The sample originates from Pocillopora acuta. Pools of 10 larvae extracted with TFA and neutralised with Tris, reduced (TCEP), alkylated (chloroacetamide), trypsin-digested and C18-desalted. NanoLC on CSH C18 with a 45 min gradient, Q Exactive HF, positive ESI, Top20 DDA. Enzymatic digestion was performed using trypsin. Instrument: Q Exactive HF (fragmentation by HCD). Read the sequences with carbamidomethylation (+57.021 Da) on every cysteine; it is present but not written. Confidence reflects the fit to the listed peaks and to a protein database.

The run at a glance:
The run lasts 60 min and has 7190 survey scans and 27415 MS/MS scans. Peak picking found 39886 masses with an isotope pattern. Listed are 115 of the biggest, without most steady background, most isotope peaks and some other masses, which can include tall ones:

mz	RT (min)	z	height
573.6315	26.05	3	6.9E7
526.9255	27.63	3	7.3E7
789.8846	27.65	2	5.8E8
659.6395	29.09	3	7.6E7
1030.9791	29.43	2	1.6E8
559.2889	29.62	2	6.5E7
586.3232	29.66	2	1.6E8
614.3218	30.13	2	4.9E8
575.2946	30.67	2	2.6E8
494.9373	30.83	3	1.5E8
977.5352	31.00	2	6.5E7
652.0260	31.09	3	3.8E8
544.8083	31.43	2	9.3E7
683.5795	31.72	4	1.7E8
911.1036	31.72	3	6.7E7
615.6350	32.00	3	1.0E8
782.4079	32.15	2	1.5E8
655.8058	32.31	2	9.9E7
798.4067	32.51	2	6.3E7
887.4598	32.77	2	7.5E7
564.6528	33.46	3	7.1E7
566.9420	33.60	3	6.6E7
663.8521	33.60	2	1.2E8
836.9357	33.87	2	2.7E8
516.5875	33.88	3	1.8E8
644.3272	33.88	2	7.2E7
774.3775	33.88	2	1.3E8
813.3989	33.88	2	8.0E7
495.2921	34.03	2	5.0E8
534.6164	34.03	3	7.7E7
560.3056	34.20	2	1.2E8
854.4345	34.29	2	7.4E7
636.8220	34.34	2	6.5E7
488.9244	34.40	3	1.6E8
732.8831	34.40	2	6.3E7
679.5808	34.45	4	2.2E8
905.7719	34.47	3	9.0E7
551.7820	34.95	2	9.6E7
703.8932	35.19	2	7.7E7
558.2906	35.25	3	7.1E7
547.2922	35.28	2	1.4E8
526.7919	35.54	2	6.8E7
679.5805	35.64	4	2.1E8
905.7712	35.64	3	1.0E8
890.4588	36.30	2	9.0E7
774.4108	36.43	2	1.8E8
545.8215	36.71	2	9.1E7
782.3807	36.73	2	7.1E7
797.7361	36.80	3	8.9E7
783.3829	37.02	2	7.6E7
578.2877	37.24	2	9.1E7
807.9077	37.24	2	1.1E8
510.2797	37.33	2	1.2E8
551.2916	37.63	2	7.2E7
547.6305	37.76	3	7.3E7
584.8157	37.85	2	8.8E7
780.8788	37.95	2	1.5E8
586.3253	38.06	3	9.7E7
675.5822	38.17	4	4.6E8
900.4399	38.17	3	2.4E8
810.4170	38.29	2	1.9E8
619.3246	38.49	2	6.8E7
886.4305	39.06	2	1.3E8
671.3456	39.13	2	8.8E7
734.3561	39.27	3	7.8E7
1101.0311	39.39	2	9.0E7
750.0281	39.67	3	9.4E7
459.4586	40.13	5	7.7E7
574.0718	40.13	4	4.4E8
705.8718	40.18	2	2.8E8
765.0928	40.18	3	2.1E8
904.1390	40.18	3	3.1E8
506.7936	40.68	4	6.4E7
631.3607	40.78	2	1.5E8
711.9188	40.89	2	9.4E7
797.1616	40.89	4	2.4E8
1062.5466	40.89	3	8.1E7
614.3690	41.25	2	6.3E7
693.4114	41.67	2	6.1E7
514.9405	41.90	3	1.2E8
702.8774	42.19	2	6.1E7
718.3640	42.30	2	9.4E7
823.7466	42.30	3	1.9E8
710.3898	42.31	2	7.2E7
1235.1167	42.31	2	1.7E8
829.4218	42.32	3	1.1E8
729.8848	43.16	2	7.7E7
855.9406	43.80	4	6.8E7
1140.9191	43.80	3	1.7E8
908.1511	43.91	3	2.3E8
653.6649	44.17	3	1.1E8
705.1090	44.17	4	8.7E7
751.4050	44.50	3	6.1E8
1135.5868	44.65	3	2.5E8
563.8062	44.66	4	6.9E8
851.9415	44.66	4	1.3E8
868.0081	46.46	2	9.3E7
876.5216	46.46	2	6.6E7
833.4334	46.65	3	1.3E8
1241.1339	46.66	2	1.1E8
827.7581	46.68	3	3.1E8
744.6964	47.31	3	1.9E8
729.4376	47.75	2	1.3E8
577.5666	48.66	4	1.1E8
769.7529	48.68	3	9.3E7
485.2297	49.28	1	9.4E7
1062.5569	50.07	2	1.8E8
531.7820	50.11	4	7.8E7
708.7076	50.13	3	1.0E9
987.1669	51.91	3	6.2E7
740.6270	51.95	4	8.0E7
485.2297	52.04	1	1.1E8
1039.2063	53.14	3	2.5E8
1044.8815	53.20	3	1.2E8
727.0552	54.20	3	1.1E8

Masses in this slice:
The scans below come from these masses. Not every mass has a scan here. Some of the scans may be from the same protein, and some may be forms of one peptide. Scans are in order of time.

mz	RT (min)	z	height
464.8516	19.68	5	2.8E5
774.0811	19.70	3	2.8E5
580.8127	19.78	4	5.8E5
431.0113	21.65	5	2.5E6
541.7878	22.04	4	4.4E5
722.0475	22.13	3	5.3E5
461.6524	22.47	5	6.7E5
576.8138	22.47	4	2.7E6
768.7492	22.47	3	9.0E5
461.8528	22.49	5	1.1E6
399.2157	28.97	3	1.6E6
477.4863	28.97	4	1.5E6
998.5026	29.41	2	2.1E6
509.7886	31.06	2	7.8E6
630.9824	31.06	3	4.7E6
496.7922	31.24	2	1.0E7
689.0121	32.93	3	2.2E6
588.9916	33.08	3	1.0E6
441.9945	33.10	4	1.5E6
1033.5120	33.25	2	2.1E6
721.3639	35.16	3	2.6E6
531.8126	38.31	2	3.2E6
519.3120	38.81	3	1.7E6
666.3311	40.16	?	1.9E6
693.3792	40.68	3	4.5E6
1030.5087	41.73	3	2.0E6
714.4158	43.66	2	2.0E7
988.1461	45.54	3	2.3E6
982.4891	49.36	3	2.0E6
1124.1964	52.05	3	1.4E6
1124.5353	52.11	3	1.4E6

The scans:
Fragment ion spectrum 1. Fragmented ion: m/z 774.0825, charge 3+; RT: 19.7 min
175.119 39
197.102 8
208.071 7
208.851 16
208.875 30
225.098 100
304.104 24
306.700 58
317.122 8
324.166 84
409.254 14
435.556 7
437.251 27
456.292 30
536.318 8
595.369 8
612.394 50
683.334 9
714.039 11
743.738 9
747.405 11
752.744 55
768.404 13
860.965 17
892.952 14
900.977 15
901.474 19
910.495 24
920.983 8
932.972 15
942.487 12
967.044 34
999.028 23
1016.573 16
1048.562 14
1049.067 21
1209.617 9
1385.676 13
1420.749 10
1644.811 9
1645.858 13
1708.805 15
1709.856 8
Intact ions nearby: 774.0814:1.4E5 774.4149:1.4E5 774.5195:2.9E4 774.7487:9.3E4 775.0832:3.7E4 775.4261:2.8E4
Best hit: SHVIVM(ox)AATNRPNSVDPALRR (probable)
From: vesicle-fusing ATPase (pdam_00022400, A0A3M6UGG9, Pocillopora damicornis)
Annotation: b2+ (225.098); b3+ (324.166); y5++ (306.700); parent-CH4SO+++ (752.744); y5+ (612.394); y1+ (175.119); y18-CH4SO++ (967.044); b4+ (437.251); y17-CH4SO++ (910.495); y18++ (999.028); y19++ 13C (1049.067); y19-CH4SO++ (1016.573); a4+ (409.254); y19++ (1048.562); parent-NH3+++ (768.404); y17++ (942.487); y5-NH3+ (595.369); b5+ (536.318); a2+ (197.102)

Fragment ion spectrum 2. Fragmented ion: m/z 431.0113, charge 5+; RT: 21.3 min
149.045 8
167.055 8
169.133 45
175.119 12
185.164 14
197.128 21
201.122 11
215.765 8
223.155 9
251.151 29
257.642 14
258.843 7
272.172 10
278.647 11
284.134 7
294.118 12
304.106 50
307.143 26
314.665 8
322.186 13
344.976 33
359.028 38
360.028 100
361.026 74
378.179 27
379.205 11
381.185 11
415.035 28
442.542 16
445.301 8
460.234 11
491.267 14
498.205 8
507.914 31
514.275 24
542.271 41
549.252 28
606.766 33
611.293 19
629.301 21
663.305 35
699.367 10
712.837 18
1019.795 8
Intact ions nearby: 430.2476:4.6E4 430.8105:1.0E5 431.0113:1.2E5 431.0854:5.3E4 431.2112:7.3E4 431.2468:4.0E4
Best hit: VTHGFSGADLTEICQRACK with an M+1 precursor (uncertain)
From: vesicle-fusing ATPase (pdam_00022400, A0A3M6UGG9, Pocillopora damicornis), if the peptide is right
Annotation: b5+ (542.271); y3+ (378.179); y2+ (307.143); a5+ (514.275); b6+ (629.301); b6-H2O+ (611.293); b2+ (201.122)

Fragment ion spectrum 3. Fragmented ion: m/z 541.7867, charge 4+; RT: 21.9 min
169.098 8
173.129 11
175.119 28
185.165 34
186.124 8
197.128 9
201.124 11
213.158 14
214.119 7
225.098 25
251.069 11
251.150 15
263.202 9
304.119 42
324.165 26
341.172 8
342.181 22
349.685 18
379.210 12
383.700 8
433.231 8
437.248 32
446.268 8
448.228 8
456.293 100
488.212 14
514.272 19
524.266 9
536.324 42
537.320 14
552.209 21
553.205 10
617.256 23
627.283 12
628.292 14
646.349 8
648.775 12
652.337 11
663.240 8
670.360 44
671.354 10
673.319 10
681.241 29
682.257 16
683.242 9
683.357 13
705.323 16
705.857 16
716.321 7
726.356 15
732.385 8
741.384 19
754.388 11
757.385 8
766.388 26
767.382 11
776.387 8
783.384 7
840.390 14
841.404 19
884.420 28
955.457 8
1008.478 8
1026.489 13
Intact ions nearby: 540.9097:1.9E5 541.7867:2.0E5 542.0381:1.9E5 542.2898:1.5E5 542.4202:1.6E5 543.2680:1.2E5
Compared with scan 1, this peptide measures about 156.11 Da lighter. Shared peaks include scan 1's b2+, b3+, b4+, b5+ and y1+. Moved by the same mass: that scan's y5+ to 456.293 (y4+ here).
Best hit: SHVIVM(ox)AATNRPNSVDPALR (secure)
From: vesicle-fusing ATPase (pdam_00022400, A0A3M6UGG9, Pocillopora damicornis)
Annotation: y4+ (456.293); y12++ (670.360); b5+ (536.324); b4+ (437.248); y1+ (175.119); b3+ (324.165); b2+ (225.098); b6++ (342.181); y14++ (741.384); b6+ (683.357); y7++ (379.210); b7+ (754.388); y14-H2O++ (732.385)

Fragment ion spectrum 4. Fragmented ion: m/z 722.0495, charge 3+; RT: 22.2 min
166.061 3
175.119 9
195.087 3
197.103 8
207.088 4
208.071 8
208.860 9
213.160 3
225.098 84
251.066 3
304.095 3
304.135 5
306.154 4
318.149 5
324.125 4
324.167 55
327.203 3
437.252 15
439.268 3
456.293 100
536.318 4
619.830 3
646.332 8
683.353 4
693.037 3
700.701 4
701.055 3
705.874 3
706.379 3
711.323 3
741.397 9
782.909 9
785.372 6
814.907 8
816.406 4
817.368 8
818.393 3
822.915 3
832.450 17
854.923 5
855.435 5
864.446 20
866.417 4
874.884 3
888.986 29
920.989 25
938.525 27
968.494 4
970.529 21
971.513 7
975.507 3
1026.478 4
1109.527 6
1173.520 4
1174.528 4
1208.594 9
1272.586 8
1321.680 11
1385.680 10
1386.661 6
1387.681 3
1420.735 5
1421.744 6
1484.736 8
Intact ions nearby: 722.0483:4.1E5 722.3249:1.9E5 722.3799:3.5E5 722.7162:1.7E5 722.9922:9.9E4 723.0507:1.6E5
Same neutral mass as scan 3, in a different charge state and at about the same time. The peaks in common include that scan's b2+, b3+, b4+, b5+, b6+, y1+, y4+ and y14++.
Best hit: SHVIVM(ox)AATNRPNSVDPALR (probable)
From: vesicle-fusing ATPase (pdam_00022400, A0A3M6UGG9, Pocillopora damicornis)
Annotation: y4+ (456.293); b2+ (225.098); b3+ (324.167); y17-CH4SO++ (888.986); y18-CH4SO++ (938.525); y17++ (920.989); y18++ (970.529); y16++ (864.446); y16-CH4SO++ (832.450); b4+ (437.252); y1+ (175.119); y15-CH4SO++ (782.909); y14++ (741.397); y15++ (814.907); a2+ (197.103); y16-H2O++ (855.435); b16++ (854.923); internal VM(ox)A (318.149); b3-H2O+ (306.154); b5+ (536.318); b6+ (683.353); b2-H2O+ (207.088); y19+++ (693.037); y11++ (619.830); internal VI (213.160); y13++ 13C (706.379); y13++ (705.874); y4-NH3+ (439.268)

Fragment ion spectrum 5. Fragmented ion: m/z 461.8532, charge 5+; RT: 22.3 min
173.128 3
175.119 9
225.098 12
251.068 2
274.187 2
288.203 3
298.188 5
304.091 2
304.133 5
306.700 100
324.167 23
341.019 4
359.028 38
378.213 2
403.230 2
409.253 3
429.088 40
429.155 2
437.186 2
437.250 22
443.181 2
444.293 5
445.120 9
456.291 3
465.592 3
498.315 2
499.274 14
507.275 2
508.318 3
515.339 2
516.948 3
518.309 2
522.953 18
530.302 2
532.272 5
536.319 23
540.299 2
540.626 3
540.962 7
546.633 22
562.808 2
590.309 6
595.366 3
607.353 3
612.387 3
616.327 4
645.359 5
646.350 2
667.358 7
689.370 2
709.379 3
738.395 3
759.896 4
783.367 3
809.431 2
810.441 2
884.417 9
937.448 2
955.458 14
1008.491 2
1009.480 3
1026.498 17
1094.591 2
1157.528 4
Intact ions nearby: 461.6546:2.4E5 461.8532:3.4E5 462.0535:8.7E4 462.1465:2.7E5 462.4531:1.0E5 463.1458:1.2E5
Best hit: SHVIVMAATNRPNSVDPALRR with an M+1 precursor (probable)
From: vesicle-fusing ATPase (pdam_00022400, A0A3M6UGG9, Pocillopora damicornis)
Annotation: y5++ (306.700); b3+ (324.167); b5+ (536.319); b4+ (437.250); y15+++ (546.633); y14+++ (522.953); y13+++ (499.274); b2+ (225.098); y1+ (175.119); b6+ (667.358); y16+++ (590.309); y5-NH3++ (298.188); b7+ (738.395); y5-NH3+ (595.366); y5+ (612.387); a4+ (409.253); y12+++ (465.592); y12-NH3++ (689.370); y15-H2O++ (810.441); b5-H2O+ (518.309); y4+ (515.339); b8+ (809.431); y10++ (562.808); y4-NH3+ (498.315)

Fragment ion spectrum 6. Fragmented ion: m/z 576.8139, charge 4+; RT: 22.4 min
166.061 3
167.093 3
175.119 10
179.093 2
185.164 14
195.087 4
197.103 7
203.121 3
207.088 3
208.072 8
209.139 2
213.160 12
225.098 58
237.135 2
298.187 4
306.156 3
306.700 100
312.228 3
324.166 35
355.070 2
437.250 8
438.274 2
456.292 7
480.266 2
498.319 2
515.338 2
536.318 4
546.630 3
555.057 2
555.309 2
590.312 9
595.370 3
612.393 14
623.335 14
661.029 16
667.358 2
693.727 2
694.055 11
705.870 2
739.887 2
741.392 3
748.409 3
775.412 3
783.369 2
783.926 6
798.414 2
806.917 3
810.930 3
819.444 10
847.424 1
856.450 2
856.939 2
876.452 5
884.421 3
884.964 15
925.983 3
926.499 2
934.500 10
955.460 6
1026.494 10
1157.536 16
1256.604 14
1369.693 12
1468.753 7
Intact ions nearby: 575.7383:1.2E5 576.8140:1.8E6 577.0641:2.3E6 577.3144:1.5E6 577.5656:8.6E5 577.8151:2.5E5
Against scan 1, the neutral mass is about 16.00 Da lighter. Recurring here: that scan's b2+, b3+, b4+, b5+, y1+, y5+ and y5++. Shifted by that mass, divided by the ion's charge: that scan's y17++ to 934.500.
Best hit: SHVIVMAATNRPNSVDPALRR (secure)
From: vesicle-fusing ATPase (pdam_00022400, A0A3M6UGG9, Pocillopora damicornis)
Annotation: y5++ (306.700); b2+ (225.098); b3+ (324.166); y18+++ (661.029); y16++ (884.964); y5+ (612.393); internal VI-CO (185.164); y17+++ (623.335); internal VI (213.160); y19+++ (694.055); y1+ (175.119); y15++ (819.444); y17++ (934.500); y16+++ (590.312); b4+ (437.250); a2+ (197.103); y14++ (783.926); y16-NH3++ (876.452); b5+ (536.318); y5-NH3++ (298.187); y13++ (748.409); b3-H2O+ (306.156); y15-NH3++ (810.930); y5-NH3+ (595.370); b2-H2O+ (207.088); internal VIV (312.228); y14-NH3++ (775.412); y17-NH3++ (925.983); y15+++ (546.630); internal HV (237.135); y20++++ (555.057); internal HV-CO (209.139); y4-NH3+ (498.319); y20++++ 13C (555.309); b6+ (667.358); y4+ (515.338)

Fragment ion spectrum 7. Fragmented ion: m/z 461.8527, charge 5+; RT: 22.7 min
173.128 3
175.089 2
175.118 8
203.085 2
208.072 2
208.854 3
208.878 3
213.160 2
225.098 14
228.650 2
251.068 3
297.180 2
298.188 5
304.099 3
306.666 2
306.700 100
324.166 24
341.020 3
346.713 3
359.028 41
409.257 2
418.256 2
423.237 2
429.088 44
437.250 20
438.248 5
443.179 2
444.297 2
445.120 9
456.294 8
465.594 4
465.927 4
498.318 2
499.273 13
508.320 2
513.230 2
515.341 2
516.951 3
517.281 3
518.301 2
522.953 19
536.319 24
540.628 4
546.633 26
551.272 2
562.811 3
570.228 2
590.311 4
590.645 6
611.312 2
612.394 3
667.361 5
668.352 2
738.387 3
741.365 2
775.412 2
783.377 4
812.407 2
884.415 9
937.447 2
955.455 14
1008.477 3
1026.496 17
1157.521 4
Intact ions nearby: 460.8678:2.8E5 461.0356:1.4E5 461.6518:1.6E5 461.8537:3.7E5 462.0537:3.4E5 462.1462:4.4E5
Best hit: SHVIVMAATNRPNSVDPALRR with an M+1 precursor (probable)
From: vesicle-fusing ATPase (pdam_00022400, A0A3M6UGG9, Pocillopora damicornis)
Annotation: y5++ (306.700); y15+++ (546.633); b3+ (324.166); b5+ (536.319); b4+ (437.250); y14+++ (522.953); b2+ (225.098); y13+++ (499.273); y1+ (175.118); y16+++ 13C (590.645); b6+ (667.361); y5-NH3++ (298.188); y16+++ (590.311); y12+++ 13C (465.927); y12+++ (465.594); y5+ (612.394); y10++ (562.811); internal MA-CO (175.089); y4+ (515.341); internal PNSVD (513.230); y4-NH3+ (498.318); internal MA (203.085); a4+ (409.257); y14-NH3++ (775.412); internal VI (213.160); a5+ (508.320)

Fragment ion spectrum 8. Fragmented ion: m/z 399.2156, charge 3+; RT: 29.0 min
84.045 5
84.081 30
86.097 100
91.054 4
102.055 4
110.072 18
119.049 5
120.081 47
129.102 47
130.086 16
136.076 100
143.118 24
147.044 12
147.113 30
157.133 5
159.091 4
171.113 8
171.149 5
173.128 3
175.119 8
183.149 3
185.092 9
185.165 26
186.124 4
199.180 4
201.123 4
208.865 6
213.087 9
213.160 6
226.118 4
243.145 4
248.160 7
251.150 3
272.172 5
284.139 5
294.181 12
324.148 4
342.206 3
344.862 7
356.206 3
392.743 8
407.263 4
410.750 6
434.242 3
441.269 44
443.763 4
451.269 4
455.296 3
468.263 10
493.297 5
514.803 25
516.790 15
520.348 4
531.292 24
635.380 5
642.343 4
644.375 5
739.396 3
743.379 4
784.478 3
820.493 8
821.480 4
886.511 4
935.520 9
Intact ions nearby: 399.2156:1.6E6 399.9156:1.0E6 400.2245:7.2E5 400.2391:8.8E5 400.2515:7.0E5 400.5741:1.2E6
Best hit: YPDGKDLLFK (secure)
From: a variant or close relative of Transferrin-like domain-containing protein (PMEA_00034045, A0AAU9XZC4, Pocillopora meandrina)
Annotation: imm L/I (86.097); imm Y (136.076); imm F (120.081); y1-H2O+ (129.102); imm K-NH3 (84.081); y1+ (147.113); y1-NH3+ (130.086); y9++ (516.790); y2+ (294.181); y8++ (468.263); y8+ (935.520); internal PD (213.087); internal PD-CO (185.092); y7+ (820.493); y9+++ (344.862); y7++ (410.750); y5+ (635.380); y4+ (520.348); internal GK (186.124); y3+ (407.263)
Probably mixed in: LVVNKIPWTK, charge 3, m/z 399.92; its peaks: b2+ (213.160); y2+ (248.160); y3+ (434.242); y4+ (531.292); y5+ (644.375); y7+ (886.511)

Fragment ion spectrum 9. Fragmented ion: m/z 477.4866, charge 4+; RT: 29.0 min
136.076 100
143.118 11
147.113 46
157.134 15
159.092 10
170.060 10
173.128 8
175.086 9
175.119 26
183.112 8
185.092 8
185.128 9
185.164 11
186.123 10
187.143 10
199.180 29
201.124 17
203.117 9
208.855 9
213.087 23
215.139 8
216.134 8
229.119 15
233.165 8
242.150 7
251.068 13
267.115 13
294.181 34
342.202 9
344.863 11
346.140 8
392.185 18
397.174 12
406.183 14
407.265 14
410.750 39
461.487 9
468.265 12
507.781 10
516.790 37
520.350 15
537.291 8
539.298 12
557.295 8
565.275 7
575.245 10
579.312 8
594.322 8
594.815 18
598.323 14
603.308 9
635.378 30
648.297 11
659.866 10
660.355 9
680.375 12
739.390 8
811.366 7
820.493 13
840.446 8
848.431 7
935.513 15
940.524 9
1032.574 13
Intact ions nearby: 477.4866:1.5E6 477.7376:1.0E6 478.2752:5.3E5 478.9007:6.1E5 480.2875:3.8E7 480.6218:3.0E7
Relative to scan 8, this peptide measures about 711.29 Da heavier. Shared peaks include that scan's y4+, y5+, y7+, y7++, y8+, y8++, y9++ and y9+++.
Best hit: M(ox)FDSSKYPDGKDLLFK (secure)
From: a variant or close relative of Transferrin-like domain-containing protein (PMEA_00034045, A0AAU9XZC4, Pocillopora meandrina)
Annotation: imm Y (136.076); y1+ (147.113); y7++ (410.750); y9++ (516.790); y2+ (294.181); y5+ (635.378); internal PD (213.087); internal DL-CO (201.124); y4+ (520.350); y8+ (935.513); internal DL (229.119); y10++ (598.323); y3+ (407.265); a2+ (267.115); y7+ (820.493); y9+ (1032.574); y8++ (468.265); b6-CH4SO+ (648.297); y9+++ (344.863); internal GK (186.123); y9-H2O++ (507.781); internal DLL (342.202); parent-CH4SO++++ (461.487); internal PD-CO (185.092); b3-CH4SO+ (346.140); internal SK (216.134); b7-CH4SO+ (811.366)

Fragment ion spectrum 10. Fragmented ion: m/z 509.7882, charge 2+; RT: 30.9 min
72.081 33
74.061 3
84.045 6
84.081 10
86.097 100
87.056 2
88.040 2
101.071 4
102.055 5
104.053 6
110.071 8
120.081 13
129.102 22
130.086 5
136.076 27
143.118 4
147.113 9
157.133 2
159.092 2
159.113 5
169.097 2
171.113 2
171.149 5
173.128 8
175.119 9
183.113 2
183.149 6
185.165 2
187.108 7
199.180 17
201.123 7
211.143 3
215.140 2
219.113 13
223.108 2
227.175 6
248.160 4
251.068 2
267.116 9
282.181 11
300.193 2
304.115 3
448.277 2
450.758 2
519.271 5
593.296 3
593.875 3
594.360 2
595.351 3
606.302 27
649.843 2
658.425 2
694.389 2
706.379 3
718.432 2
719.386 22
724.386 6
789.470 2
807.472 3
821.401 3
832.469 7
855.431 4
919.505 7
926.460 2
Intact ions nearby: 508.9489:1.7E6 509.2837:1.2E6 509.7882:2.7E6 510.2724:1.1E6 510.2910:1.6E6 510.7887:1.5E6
Best hit: VSILSACLR (secure)
From: vesicle-fusing ATPase (pdam_00022400, A0A3M6UGG9, Pocillopora damicornis)
Annotation: imm L/I (86.097); imm V (72.081); y5+ (606.302); y6+ (719.386); internal IL-CO (199.180); b3-H2O+ (282.181); y1+ (175.119); internal SI-CO (173.128); y7+ (832.469); b2+ (187.108); y8+ (919.505); internal SI (201.123); internal IL (227.175); a2+ (159.113); y4+ (519.271); b3+ (300.193); internal SI-H2O (183.113); b2-H2O+ (169.097)

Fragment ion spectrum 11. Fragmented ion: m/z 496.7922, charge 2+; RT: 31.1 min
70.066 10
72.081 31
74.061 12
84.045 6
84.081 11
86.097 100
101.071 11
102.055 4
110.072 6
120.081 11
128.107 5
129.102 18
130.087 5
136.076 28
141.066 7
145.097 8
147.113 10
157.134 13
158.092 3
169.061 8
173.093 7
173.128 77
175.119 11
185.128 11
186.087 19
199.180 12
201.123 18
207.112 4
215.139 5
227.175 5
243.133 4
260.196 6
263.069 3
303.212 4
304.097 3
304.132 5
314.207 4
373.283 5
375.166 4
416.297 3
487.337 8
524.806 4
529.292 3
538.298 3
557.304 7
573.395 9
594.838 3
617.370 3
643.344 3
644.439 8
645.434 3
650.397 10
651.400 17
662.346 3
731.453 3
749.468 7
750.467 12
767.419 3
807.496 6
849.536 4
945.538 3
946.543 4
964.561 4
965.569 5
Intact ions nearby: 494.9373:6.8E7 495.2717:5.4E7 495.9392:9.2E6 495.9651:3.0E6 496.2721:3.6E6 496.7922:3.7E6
Best hit: ANYASILIK (favoured); else ANYASILLK (outside chance)
Leucine and isoleucine cannot be told apart here.
From: Transferrin-like domain-containing protein (PMEA_00034045, A0AAU9XZC4, Pocillopora meandrina)
Annotation, assuming the first: imm L/I (86.097); imm Y (136.076); b2+ (186.087); y1-H2O+ (129.102); imm K-NH3 (84.081); y1+ (147.113); y5+ (573.395); y6+ (644.439); b2-NH3+ (169.061); y7+ (807.496); y2+ (260.196); y1-NH3+ (130.087); y3+ (373.283); y6-NH3++ (314.207); a2+ (158.092)

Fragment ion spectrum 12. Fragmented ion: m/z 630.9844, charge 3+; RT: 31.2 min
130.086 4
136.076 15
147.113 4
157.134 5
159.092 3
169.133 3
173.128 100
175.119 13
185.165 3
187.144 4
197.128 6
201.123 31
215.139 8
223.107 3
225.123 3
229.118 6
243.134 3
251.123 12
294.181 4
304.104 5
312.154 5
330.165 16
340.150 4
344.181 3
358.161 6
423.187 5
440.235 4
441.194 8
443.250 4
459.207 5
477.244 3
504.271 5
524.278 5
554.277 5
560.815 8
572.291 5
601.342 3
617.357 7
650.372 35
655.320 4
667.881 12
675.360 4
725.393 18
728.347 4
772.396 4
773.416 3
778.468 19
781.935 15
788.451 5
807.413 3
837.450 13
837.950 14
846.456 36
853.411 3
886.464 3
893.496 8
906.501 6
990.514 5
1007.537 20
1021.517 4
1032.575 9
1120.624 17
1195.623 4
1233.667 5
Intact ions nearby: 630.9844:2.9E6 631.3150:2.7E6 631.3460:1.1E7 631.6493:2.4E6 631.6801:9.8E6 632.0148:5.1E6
Against scan 9, this peptide measures about 15.99 Da lighter. Shared peaks include scan 9's y1+, y2+ and y9+.
Best hit: MFDSSKYPDGKDLLFK (probable)
From: a variant or close relative of Transferrin-like domain-containing protein (PMEA_00034045, A0AAU9XZC4, Pocillopora meandrina)
Annotation: imm Y (136.076); a2+ (251.123); y9+ (1032.575); y5-H2O+ (617.357); y1+ (147.113); y2+ (294.181); y1-NH3+ (130.086); y10+ (1195.623)
Probably mixed in: TVELDTLLNDKPIQHR, charge 3, m/z 631.35; its peaks: y1+ (175.119); b2+ (201.123); b3+ (330.165); y3+ (440.235); b4+ (443.250); y5+ (650.372); y6+ (778.468); y7+ (893.496); y8+ (1007.537); y9+ (1120.624)

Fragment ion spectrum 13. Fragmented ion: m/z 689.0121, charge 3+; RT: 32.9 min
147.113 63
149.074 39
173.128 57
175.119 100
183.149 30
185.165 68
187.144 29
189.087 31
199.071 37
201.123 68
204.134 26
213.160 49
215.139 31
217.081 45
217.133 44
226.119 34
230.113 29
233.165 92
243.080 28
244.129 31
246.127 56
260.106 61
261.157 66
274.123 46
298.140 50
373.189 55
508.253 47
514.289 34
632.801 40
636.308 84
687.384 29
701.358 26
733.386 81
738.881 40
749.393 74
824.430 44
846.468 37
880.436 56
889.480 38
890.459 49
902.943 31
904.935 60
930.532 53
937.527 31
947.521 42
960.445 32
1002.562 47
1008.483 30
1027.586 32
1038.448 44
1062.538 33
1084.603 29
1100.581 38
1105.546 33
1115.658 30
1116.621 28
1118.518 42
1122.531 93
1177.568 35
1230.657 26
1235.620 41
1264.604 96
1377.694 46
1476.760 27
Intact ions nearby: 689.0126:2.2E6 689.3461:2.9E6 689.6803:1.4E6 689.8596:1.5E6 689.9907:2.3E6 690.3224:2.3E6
Best hit: DTVCIVLSDDTISDDKIR (probable)
From: vesicle-fusing ATPase (pdam_00022400, A0A3M6UGG9, Pocillopora damicornis)
Annotation: y1+ (175.119); y11+ (1264.604); y6+ (733.386); internal VCI (373.189); b3-H2O+ (298.140); y12+ (1377.694); b2+ (217.081); b10+ (1118.518); y8+ (947.521); y13++ (738.881); y11++ (632.801); y7+ (846.468); b2-H2O+ (199.071); y10+ (1177.568); y4-NH3+ (514.289); y9+ (1062.538); a2+ (189.087); y13+ (1476.760)

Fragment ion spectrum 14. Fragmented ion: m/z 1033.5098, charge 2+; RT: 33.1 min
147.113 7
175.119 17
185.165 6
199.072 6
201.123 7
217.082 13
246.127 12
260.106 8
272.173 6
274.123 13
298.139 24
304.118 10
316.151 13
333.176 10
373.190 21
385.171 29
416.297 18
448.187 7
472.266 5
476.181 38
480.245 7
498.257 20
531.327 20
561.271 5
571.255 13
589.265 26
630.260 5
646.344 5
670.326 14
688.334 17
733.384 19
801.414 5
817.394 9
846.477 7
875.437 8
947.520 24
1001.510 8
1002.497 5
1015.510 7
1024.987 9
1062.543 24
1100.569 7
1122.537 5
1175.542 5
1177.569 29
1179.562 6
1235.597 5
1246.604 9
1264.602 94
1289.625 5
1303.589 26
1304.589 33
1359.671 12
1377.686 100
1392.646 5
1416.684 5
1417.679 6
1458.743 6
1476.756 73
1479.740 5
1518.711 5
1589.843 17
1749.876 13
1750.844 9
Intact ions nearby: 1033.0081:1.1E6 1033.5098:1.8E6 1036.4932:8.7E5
Best hit: DTVCIVLSDDTISDDKIR with an M+1 precursor (secure)
From: vesicle-fusing ATPase (pdam_00022400, A0A3M6UGG9, Pocillopora damicornis)
Annotation: y12+ (1377.686); y11+ (1264.602); y13+ (1476.756); b4+ (476.181); y10+ (1177.569); b5+ (589.265); b3-H2O+ (298.139); y9+ (1062.543); y8+ (947.520); internal VCI (373.190); y4+ (531.327); y6+ (733.384); y3+ (416.297); y1+ (175.119); b6+ (688.334); y14+ (1589.843); b6-H2O+ (670.326); b5-H2O+ (571.255); b3+ (316.151); internal CI (274.123); y15+ (1749.876); b2+ (217.082); y12-H2O+ (1359.671); internal CI-CO (246.127); internal VC (260.106); y15++ (875.437); internal TV (201.123); a4+ (448.187); y13-H2O+ (1458.743); b2-H2O+ (199.072); b7+ (801.414); a5+ (561.271)

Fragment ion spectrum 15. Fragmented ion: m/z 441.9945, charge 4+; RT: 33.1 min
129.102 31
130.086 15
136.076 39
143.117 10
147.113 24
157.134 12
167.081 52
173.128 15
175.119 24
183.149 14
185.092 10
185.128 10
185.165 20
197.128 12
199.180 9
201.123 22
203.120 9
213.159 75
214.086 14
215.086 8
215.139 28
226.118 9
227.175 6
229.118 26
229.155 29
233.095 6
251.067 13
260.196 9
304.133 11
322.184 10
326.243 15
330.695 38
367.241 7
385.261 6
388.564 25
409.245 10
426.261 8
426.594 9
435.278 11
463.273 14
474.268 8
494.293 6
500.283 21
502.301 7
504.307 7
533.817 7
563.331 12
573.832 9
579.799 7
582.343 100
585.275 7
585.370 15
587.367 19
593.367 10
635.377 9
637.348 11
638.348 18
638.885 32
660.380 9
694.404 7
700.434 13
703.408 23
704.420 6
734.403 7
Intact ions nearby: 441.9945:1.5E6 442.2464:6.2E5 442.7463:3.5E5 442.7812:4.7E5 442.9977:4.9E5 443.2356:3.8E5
Best hit: EMVELPLRHPQLFR (secure)
From: vesicle-fusing ATPase (pdam_00022400, A0A3M6UGG9, Pocillopora damicornis)
Annotation: y9++ (582.343); y5++ (330.695); y10++ (638.885); y9+++ (388.564); y1+ (175.119); y11++ (703.408); y4+ (563.331); y2+ (322.184); y9-NH3++ (573.832); y5+ (660.380); y10+++ 13C (426.594); y10+++ (426.261); y8++ (533.817); y12+++ (502.301); y11-H2O++ (694.404); internal PLRH (504.307); a2+ (233.095)

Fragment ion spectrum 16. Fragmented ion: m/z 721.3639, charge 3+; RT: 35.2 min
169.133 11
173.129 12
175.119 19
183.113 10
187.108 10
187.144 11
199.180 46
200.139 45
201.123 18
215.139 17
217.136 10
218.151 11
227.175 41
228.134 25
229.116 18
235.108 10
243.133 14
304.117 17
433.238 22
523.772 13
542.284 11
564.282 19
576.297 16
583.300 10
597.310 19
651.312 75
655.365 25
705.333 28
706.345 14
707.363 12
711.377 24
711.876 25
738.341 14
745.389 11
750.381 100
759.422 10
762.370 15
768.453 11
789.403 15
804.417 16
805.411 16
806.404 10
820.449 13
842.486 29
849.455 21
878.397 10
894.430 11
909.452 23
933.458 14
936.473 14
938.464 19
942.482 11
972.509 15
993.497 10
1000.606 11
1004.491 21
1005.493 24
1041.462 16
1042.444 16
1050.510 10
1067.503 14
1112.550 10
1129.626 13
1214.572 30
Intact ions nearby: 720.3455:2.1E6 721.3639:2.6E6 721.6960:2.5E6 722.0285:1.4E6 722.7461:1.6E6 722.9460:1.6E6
Best hit: LLVEEAINDDNSVVSMSQAK (probable)
From: vesicle-fusing ATPase (pdam_00022400, A0A3M6UGG9, Pocillopora damicornis)
Annotation: y7+ (750.381); y6+ (651.312); a2+ (199.180); y2-H2O+ (200.139); b2+ (227.175); b6+ (655.365); y4+ (433.238); y8+ (849.455); y5+ (564.282); y2-NH3+ (201.123); y9+ (936.473); b7+ (768.453); y2+ (218.151); y10+ (1050.510); b10+ (1112.550)

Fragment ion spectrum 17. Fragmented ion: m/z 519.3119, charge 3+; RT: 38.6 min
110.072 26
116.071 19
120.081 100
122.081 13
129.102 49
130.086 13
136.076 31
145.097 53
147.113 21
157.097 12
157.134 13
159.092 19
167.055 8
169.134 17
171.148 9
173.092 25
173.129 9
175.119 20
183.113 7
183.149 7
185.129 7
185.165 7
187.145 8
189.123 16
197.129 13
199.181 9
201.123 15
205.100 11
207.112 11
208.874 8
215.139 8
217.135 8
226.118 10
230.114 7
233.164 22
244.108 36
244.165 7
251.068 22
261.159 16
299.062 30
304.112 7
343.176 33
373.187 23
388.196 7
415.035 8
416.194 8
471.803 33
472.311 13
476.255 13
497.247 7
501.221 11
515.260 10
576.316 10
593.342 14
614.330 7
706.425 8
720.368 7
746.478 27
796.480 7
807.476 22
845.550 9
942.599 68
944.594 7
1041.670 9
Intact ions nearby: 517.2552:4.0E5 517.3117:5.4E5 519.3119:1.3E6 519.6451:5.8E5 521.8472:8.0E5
Best hit: TAGWVVPVGTLLSKK (secure)
From: Transferrin-like domain-containing protein (PMEA_00034045, A0AAU9XZC4, Pocillopora meandrina)
Annotation: y9+ (942.599); a2+ (145.097); y1-H2O+ (129.102); internal GWV (343.176); y9++ (471.803); y7+ (746.478); b2+ (173.092); y1+ (147.113); imm W (159.092); y1-NH3+ (130.086); b5+ (515.260); y10+ (1041.670); y8+ (845.550); b4+ (416.194); a4+ (388.196); b5-H2O+ (497.247); b6+ (614.330); b3+ (230.114)

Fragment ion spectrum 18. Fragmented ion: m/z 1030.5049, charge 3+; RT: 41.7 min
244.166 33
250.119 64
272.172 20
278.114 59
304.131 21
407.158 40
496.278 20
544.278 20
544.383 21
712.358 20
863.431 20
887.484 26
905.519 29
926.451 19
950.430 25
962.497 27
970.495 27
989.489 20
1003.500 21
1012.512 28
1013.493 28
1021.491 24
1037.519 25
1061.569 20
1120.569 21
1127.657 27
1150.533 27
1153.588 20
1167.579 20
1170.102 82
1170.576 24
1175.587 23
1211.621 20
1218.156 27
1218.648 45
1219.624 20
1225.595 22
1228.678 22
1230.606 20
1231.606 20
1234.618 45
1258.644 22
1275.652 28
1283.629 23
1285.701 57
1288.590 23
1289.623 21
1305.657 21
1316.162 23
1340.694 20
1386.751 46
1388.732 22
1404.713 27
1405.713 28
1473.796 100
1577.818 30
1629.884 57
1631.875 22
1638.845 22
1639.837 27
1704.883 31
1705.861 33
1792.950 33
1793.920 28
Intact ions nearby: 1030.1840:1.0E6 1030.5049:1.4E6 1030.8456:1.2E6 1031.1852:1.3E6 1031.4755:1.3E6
Best hit: NYEM(ox)TPVVAEFYGVSTGTSYYAVAVVKK (probable)
From: Transferrin-like domain-containing protein (PMEA_00034045, A0AAU9XZC4, Pocillopora meandrina)
Annotation: y14+ (1473.796); a2+ (250.119); b2+ (278.114); y16+ (1629.884); y12+ (1285.701); y13+ (1386.751); y23++ 13C (1218.648); b3+ (407.158); y17+ (1792.950); y18++ (970.495); y23++ (1218.156); y10+ (1127.657); b8+ (950.430); y11+ (1228.678); y5+ (544.383); internal PVVAE (496.278)

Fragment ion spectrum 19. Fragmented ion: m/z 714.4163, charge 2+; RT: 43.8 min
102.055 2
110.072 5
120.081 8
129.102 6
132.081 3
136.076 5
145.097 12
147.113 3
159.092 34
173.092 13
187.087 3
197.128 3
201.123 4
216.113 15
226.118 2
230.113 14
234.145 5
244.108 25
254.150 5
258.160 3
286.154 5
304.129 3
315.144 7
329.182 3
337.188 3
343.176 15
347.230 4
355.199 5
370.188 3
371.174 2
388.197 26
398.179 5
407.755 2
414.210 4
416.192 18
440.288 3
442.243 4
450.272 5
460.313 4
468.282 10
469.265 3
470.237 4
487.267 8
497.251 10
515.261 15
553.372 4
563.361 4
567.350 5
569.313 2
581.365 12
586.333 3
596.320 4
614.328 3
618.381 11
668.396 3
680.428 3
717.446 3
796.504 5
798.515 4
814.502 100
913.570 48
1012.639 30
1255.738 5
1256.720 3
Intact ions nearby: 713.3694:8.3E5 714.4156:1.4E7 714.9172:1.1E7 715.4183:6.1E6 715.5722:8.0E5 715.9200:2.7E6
Compared with scan 17, this peptide measures about 128.10 Da lighter. Shared peaks include scan 17's b2+, b3+, b4+, b5+, b6+ and y1+. Moved by the same mass, divided by the ion's charge: that scan's y7+ to 618.381 (y6+ here), y8+ to 717.446 (y7+ here), y9+ to 814.502 (y8+ here), y9++ to 407.755 (y8++ here), y10+ to 913.570 (y9+ here).
Best hit: TAGWVVPVGTLLSK (secure)
From: Transferrin-like domain-containing protein (PMEA_00034045, A0AAU9XZC4, Pocillopora meandrina)
Annotation: y8+ (814.502); y9+ (913.570); imm W (159.092); y10+ (1012.639); a4+ (388.197); internal GW (244.108); b4+ (416.192); internal GWV (343.176); internal GW-CO (216.113); b5+ (515.261); b3+ (230.113); b2+ (173.092); internal PVGTLL (581.365); a2+ (145.097); y6+ (618.381); b5-H2O+ (497.251); internal PVGTL (468.282); a5+ (487.267); internal AGW (315.144); y1-H2O+ (129.102); b4-H2O+ (398.179); y12+ (1255.738); internal PVG (254.150); internal WV (286.154); internal PVGT (355.199); y2+ (234.145); y3+ (347.230); internal LS (201.123); y4+ (460.313); b6-H2O+ (596.320); internal AGWV (414.210); internal GWVV (442.243); b6+ (614.328); a6+ (586.333); y1+ (147.113); internal WV-CO (258.160); internal VP (197.128); y7+ (717.446); y8++ (407.755)

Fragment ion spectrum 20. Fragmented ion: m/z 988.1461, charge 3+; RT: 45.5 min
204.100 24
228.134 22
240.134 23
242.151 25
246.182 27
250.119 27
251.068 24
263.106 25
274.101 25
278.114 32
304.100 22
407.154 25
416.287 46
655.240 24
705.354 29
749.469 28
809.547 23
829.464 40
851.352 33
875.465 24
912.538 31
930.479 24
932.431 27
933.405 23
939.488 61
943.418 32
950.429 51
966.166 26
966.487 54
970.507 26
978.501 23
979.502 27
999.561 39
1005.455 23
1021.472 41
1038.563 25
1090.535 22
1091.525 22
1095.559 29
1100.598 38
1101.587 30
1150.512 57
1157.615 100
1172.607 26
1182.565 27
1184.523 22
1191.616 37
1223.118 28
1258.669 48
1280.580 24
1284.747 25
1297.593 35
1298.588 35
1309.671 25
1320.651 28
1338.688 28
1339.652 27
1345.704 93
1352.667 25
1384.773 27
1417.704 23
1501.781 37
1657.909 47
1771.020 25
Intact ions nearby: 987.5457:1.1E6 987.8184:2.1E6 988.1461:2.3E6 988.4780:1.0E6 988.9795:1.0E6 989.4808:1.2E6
Best hit: NYEM(ox)TPVVAEFYGVSTGTSYYAVAVVK with an M+1 precursor (secure)
From: Transferrin-like domain-containing protein (PMEA_00034045, A0AAU9XZC4, Pocillopora meandrina)
Annotation: y11+ (1157.615); y13+ (1345.704); b10+ (1150.512); parent-CH4SO+++ (966.487); b8+ (950.429); y12+ (1258.669); y4+ (416.287); b9+ (1021.472); y9+ (999.561); y10+ (1100.598); y15+ (1501.781); b11+ 13C (1298.588); b11+ (1297.593); b7+ (851.352); b2+ (278.114); y7+ (749.469); y2+ (246.182); b8-H2O+ (932.431); a2+ (250.119); internal AVA (242.151); b3+ (407.154); b5+ (655.240); b8-NH3+ (933.405)

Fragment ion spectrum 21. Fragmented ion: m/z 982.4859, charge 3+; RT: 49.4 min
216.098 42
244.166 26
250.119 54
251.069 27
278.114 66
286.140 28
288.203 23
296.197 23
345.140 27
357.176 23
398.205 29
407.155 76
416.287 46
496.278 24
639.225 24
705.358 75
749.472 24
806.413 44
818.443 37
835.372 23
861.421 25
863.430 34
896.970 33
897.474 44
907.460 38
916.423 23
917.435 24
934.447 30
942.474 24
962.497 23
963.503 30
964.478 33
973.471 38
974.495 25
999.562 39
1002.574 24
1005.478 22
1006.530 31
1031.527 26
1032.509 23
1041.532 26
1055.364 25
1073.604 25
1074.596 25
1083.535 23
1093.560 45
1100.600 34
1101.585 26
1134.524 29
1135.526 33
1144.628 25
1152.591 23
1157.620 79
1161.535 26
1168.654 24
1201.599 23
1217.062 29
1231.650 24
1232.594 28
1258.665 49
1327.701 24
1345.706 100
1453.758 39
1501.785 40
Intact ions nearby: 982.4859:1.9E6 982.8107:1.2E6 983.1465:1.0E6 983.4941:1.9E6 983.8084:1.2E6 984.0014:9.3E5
Best hit: NYEMTPVVAEFYGVSTGTSYYAVAVVK (probable)
From: Transferrin-like domain-containing protein (PMEA_00034045, A0AAU9XZC4, Pocillopora meandrina)
Annotation: y13+ (1345.706); y11+ (1157.620); b3+ (407.155); b2+ (278.114); a2+ (250.119); y12+ (1258.665); y4+ (416.287); y17-H2O++ (897.474); y15+ (1501.785); y9+ (999.562); y10+ (1100.600); b10+ 13C (1135.526); b8+ (934.447); b10+ (1134.524); internal PVVAE (496.278); y13-H2O+ (1327.701); b8-H2O+ (916.423); internal PVV (296.197); b7+ (835.372); b9+ (1005.478)

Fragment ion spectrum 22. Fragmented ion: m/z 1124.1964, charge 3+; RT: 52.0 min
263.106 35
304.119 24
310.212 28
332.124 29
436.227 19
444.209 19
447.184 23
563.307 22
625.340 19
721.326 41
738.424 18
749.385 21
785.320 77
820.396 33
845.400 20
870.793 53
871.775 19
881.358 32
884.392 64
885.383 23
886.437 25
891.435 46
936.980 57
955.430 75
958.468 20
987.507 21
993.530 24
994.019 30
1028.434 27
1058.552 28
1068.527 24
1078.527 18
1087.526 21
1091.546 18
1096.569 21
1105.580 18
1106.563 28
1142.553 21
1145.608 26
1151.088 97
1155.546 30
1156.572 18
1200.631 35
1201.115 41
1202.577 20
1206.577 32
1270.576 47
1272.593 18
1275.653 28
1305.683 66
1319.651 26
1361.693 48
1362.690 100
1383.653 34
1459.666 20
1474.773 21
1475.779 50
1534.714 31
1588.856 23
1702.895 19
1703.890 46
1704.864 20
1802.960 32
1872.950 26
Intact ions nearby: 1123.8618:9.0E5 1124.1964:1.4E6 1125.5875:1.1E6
Best hit: EKMDLIDLEDEQIDAEVLDSLAVSM(ox)DNFR with an M+1 precursor (probable)
From: vesicle-fusing ATPase (pdam_00022400, A0A3M6UGG9, Pocillopora damicornis)
Annotation: y6+ (785.320); y8+ (955.430); y7+ (884.392); y11+ (1270.576); y8-CH4SO+ (891.435); b12-H2O++ (721.326); y12+ (1383.653); y7-CH4SO+ (820.396); y11-CH4SO+ (1206.577); y10+ (1155.546); y12-CH4SO+ (1319.651); y9+ (1068.527); b9+ (1087.526); b7+ (845.400); b10+ (1202.577); b12+ (1459.666); y3+ (436.227); y10-CH4SO+ (1091.546)

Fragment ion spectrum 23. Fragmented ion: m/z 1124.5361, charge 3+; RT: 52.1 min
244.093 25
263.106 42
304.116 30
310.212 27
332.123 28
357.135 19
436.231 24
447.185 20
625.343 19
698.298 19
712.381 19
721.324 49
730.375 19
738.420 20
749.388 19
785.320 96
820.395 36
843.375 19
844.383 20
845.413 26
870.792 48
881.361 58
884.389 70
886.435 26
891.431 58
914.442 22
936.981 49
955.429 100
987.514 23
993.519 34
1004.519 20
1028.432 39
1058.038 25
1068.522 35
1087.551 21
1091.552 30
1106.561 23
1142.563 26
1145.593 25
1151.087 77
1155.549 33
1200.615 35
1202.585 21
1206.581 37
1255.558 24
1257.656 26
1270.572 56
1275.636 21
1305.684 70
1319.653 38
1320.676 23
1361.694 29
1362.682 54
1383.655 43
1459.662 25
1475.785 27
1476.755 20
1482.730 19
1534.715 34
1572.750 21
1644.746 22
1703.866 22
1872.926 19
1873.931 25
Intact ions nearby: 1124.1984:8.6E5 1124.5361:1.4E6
Best hit: EKMDLIDLEDEQIDAEVLDSLAVSM(ox)DNFR with an M+2 precursor (secure)
From: vesicle-fusing ATPase (pdam_00022400, A0A3M6UGG9, Pocillopora damicornis)
Annotation: y8+ (955.429); y6+ (785.320); y7+ (884.389); y8-CH4SO+ (891.431); y11+ (1270.572); b12-H2O++ (721.324); y12+ (1383.655); y12-CH4SO+ (1319.653); y11-CH4SO+ (1206.581); y7-CH4SO+ (820.395); y9+ (1068.522); y10+ (1155.549); y10-CH4SO+ (1091.552); b7+ (845.413); b4-NH3++ (244.093); b12+ (1459.662); y3+ (436.231); b9+ (1087.551); b13+ (1572.750); y9-CH4SO+ (1004.519); b14++ (844.383); b6+ (730.375); y5+ (698.298); y13+ (1482.730); b6-H2O+ (712.381)

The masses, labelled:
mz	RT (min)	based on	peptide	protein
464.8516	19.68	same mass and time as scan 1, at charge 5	SHVIVM(ox)AATNRPNSVDPALRR	vesicle-fusing ATPase (A0A3M6UGG9)
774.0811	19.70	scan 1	SHVIVM(ox)AATNRPNSVDPALRR	vesicle-fusing ATPase (A0A3M6UGG9)
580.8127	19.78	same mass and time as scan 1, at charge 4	SHVIVM(ox)AATNRPNSVDPALRR	vesicle-fusing ATPase (A0A3M6UGG9)
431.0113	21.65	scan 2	VTHGFSGADLTEICQRACK with an M+1 precursor (uncertain)	vesicle-fusing ATPase (A0A3M6UGG9), if the peptide is right
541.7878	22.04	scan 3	SHVIVM(ox)AATNRPNSVDPALR	vesicle-fusing ATPase (A0A3M6UGG9)
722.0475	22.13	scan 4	SHVIVM(ox)AATNRPNSVDPALR	vesicle-fusing ATPase (A0A3M6UGG9)
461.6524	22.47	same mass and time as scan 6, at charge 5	SHVIVMAATNRPNSVDPALRR	vesicle-fusing ATPase (A0A3M6UGG9)
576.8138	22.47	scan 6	SHVIVMAATNRPNSVDPALRR	vesicle-fusing ATPase (A0A3M6UGG9)
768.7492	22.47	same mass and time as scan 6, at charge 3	SHVIVMAATNRPNSVDPALRR	vesicle-fusing ATPase (A0A3M6UGG9)
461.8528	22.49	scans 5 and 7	SHVIVMAATNRPNSVDPALRR with an M+1 precursor	vesicle-fusing ATPase (A0A3M6UGG9)
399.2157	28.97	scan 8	YPDGKDLLFK	a variant or close relative of Transferrin-like domain-containing protein (A0AAU9XZC4)
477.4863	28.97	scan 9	M(ox)FDSSKYPDGKDLLFK	a variant or close relative of Transferrin-like domain-containing protein (A0AAU9XZC4)
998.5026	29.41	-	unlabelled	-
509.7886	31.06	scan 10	VSILSACLR	vesicle-fusing ATPase (A0A3M6UGG9)
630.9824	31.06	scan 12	MFDSSKYPDGKDLLFK	a variant or close relative of Transferrin-like domain-containing protein (A0AAU9XZC4)
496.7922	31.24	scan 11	ANYASILIK (I or L uncertain)	Transferrin-like domain-containing protein (A0AAU9XZC4)
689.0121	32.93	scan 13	DTVCIVLSDDTISDDKIR	vesicle-fusing ATPase (A0A3M6UGG9)
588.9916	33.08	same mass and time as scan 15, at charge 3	EMVELPLRHPQLFR	vesicle-fusing ATPase (A0A3M6UGG9)
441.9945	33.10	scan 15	EMVELPLRHPQLFR	vesicle-fusing ATPase (A0A3M6UGG9)
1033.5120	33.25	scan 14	DTVCIVLSDDTISDDKIR with an M+1 precursor	vesicle-fusing ATPase (A0A3M6UGG9)
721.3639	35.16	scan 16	LLVEEAINDDNSVVSMSQAK	vesicle-fusing ATPase (A0A3M6UGG9)
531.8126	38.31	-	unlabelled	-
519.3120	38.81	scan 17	TAGWVVPVGTLLSKK	Transferrin-like domain-containing protein (A0AAU9XZC4)
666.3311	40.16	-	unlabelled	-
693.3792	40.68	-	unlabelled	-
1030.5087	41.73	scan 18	NYEM(ox)TPVVAEFYGVSTGTSYYAVAVVKK	Transferrin-like domain-containing protein (A0AAU9XZC4)
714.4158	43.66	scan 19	TAGWVVPVGTLLSK	Transferrin-like domain-containing protein (A0AAU9XZC4)
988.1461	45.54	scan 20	NYEM(ox)TPVVAEFYGVSTGTSYYAVAVVK with an M+1 precursor	Transferrin-like domain-containing protein (A0AAU9XZC4)
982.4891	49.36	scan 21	NYEMTPVVAEFYGVSTGTSYYAVAVVK	Transferrin-like domain-containing protein (A0AAU9XZC4)
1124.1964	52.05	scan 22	EKMDLIDLEDEQIDAEVLDSLAVSM(ox)DNFR with an M+1 precursor	vesicle-fusing ATPase (A0A3M6UGG9)
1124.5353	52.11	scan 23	EKMDLIDLEDEQIDAEVLDSLAVSM(ox)DNFR with an M+2 precursor	vesicle-fusing ATPase (A0A3M6UGG9)

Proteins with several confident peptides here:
- Scans 1, 3, 4, 5, 6, 7, 10, 13, 14, 15, 16, 22 and 23: 7 peptides of vesicle-fusing ATPase (pdam_00022400, A0A3M6UGG9, Pocillopora damicornis). These scans cover residues 21-40, 61-78, 213-226, 334-354, 420-448 and 649-657 of its 808 residues. Scan 2 may belong here too.
- Scans 8, 9, 11, 12, 17, 18, 19, 20 and 21: 7 peptides of Transferrin-like domain-containing protein (PMEA_00034045, A0AAU9XZC4, Pocillopora meandrina) or of its close relatives.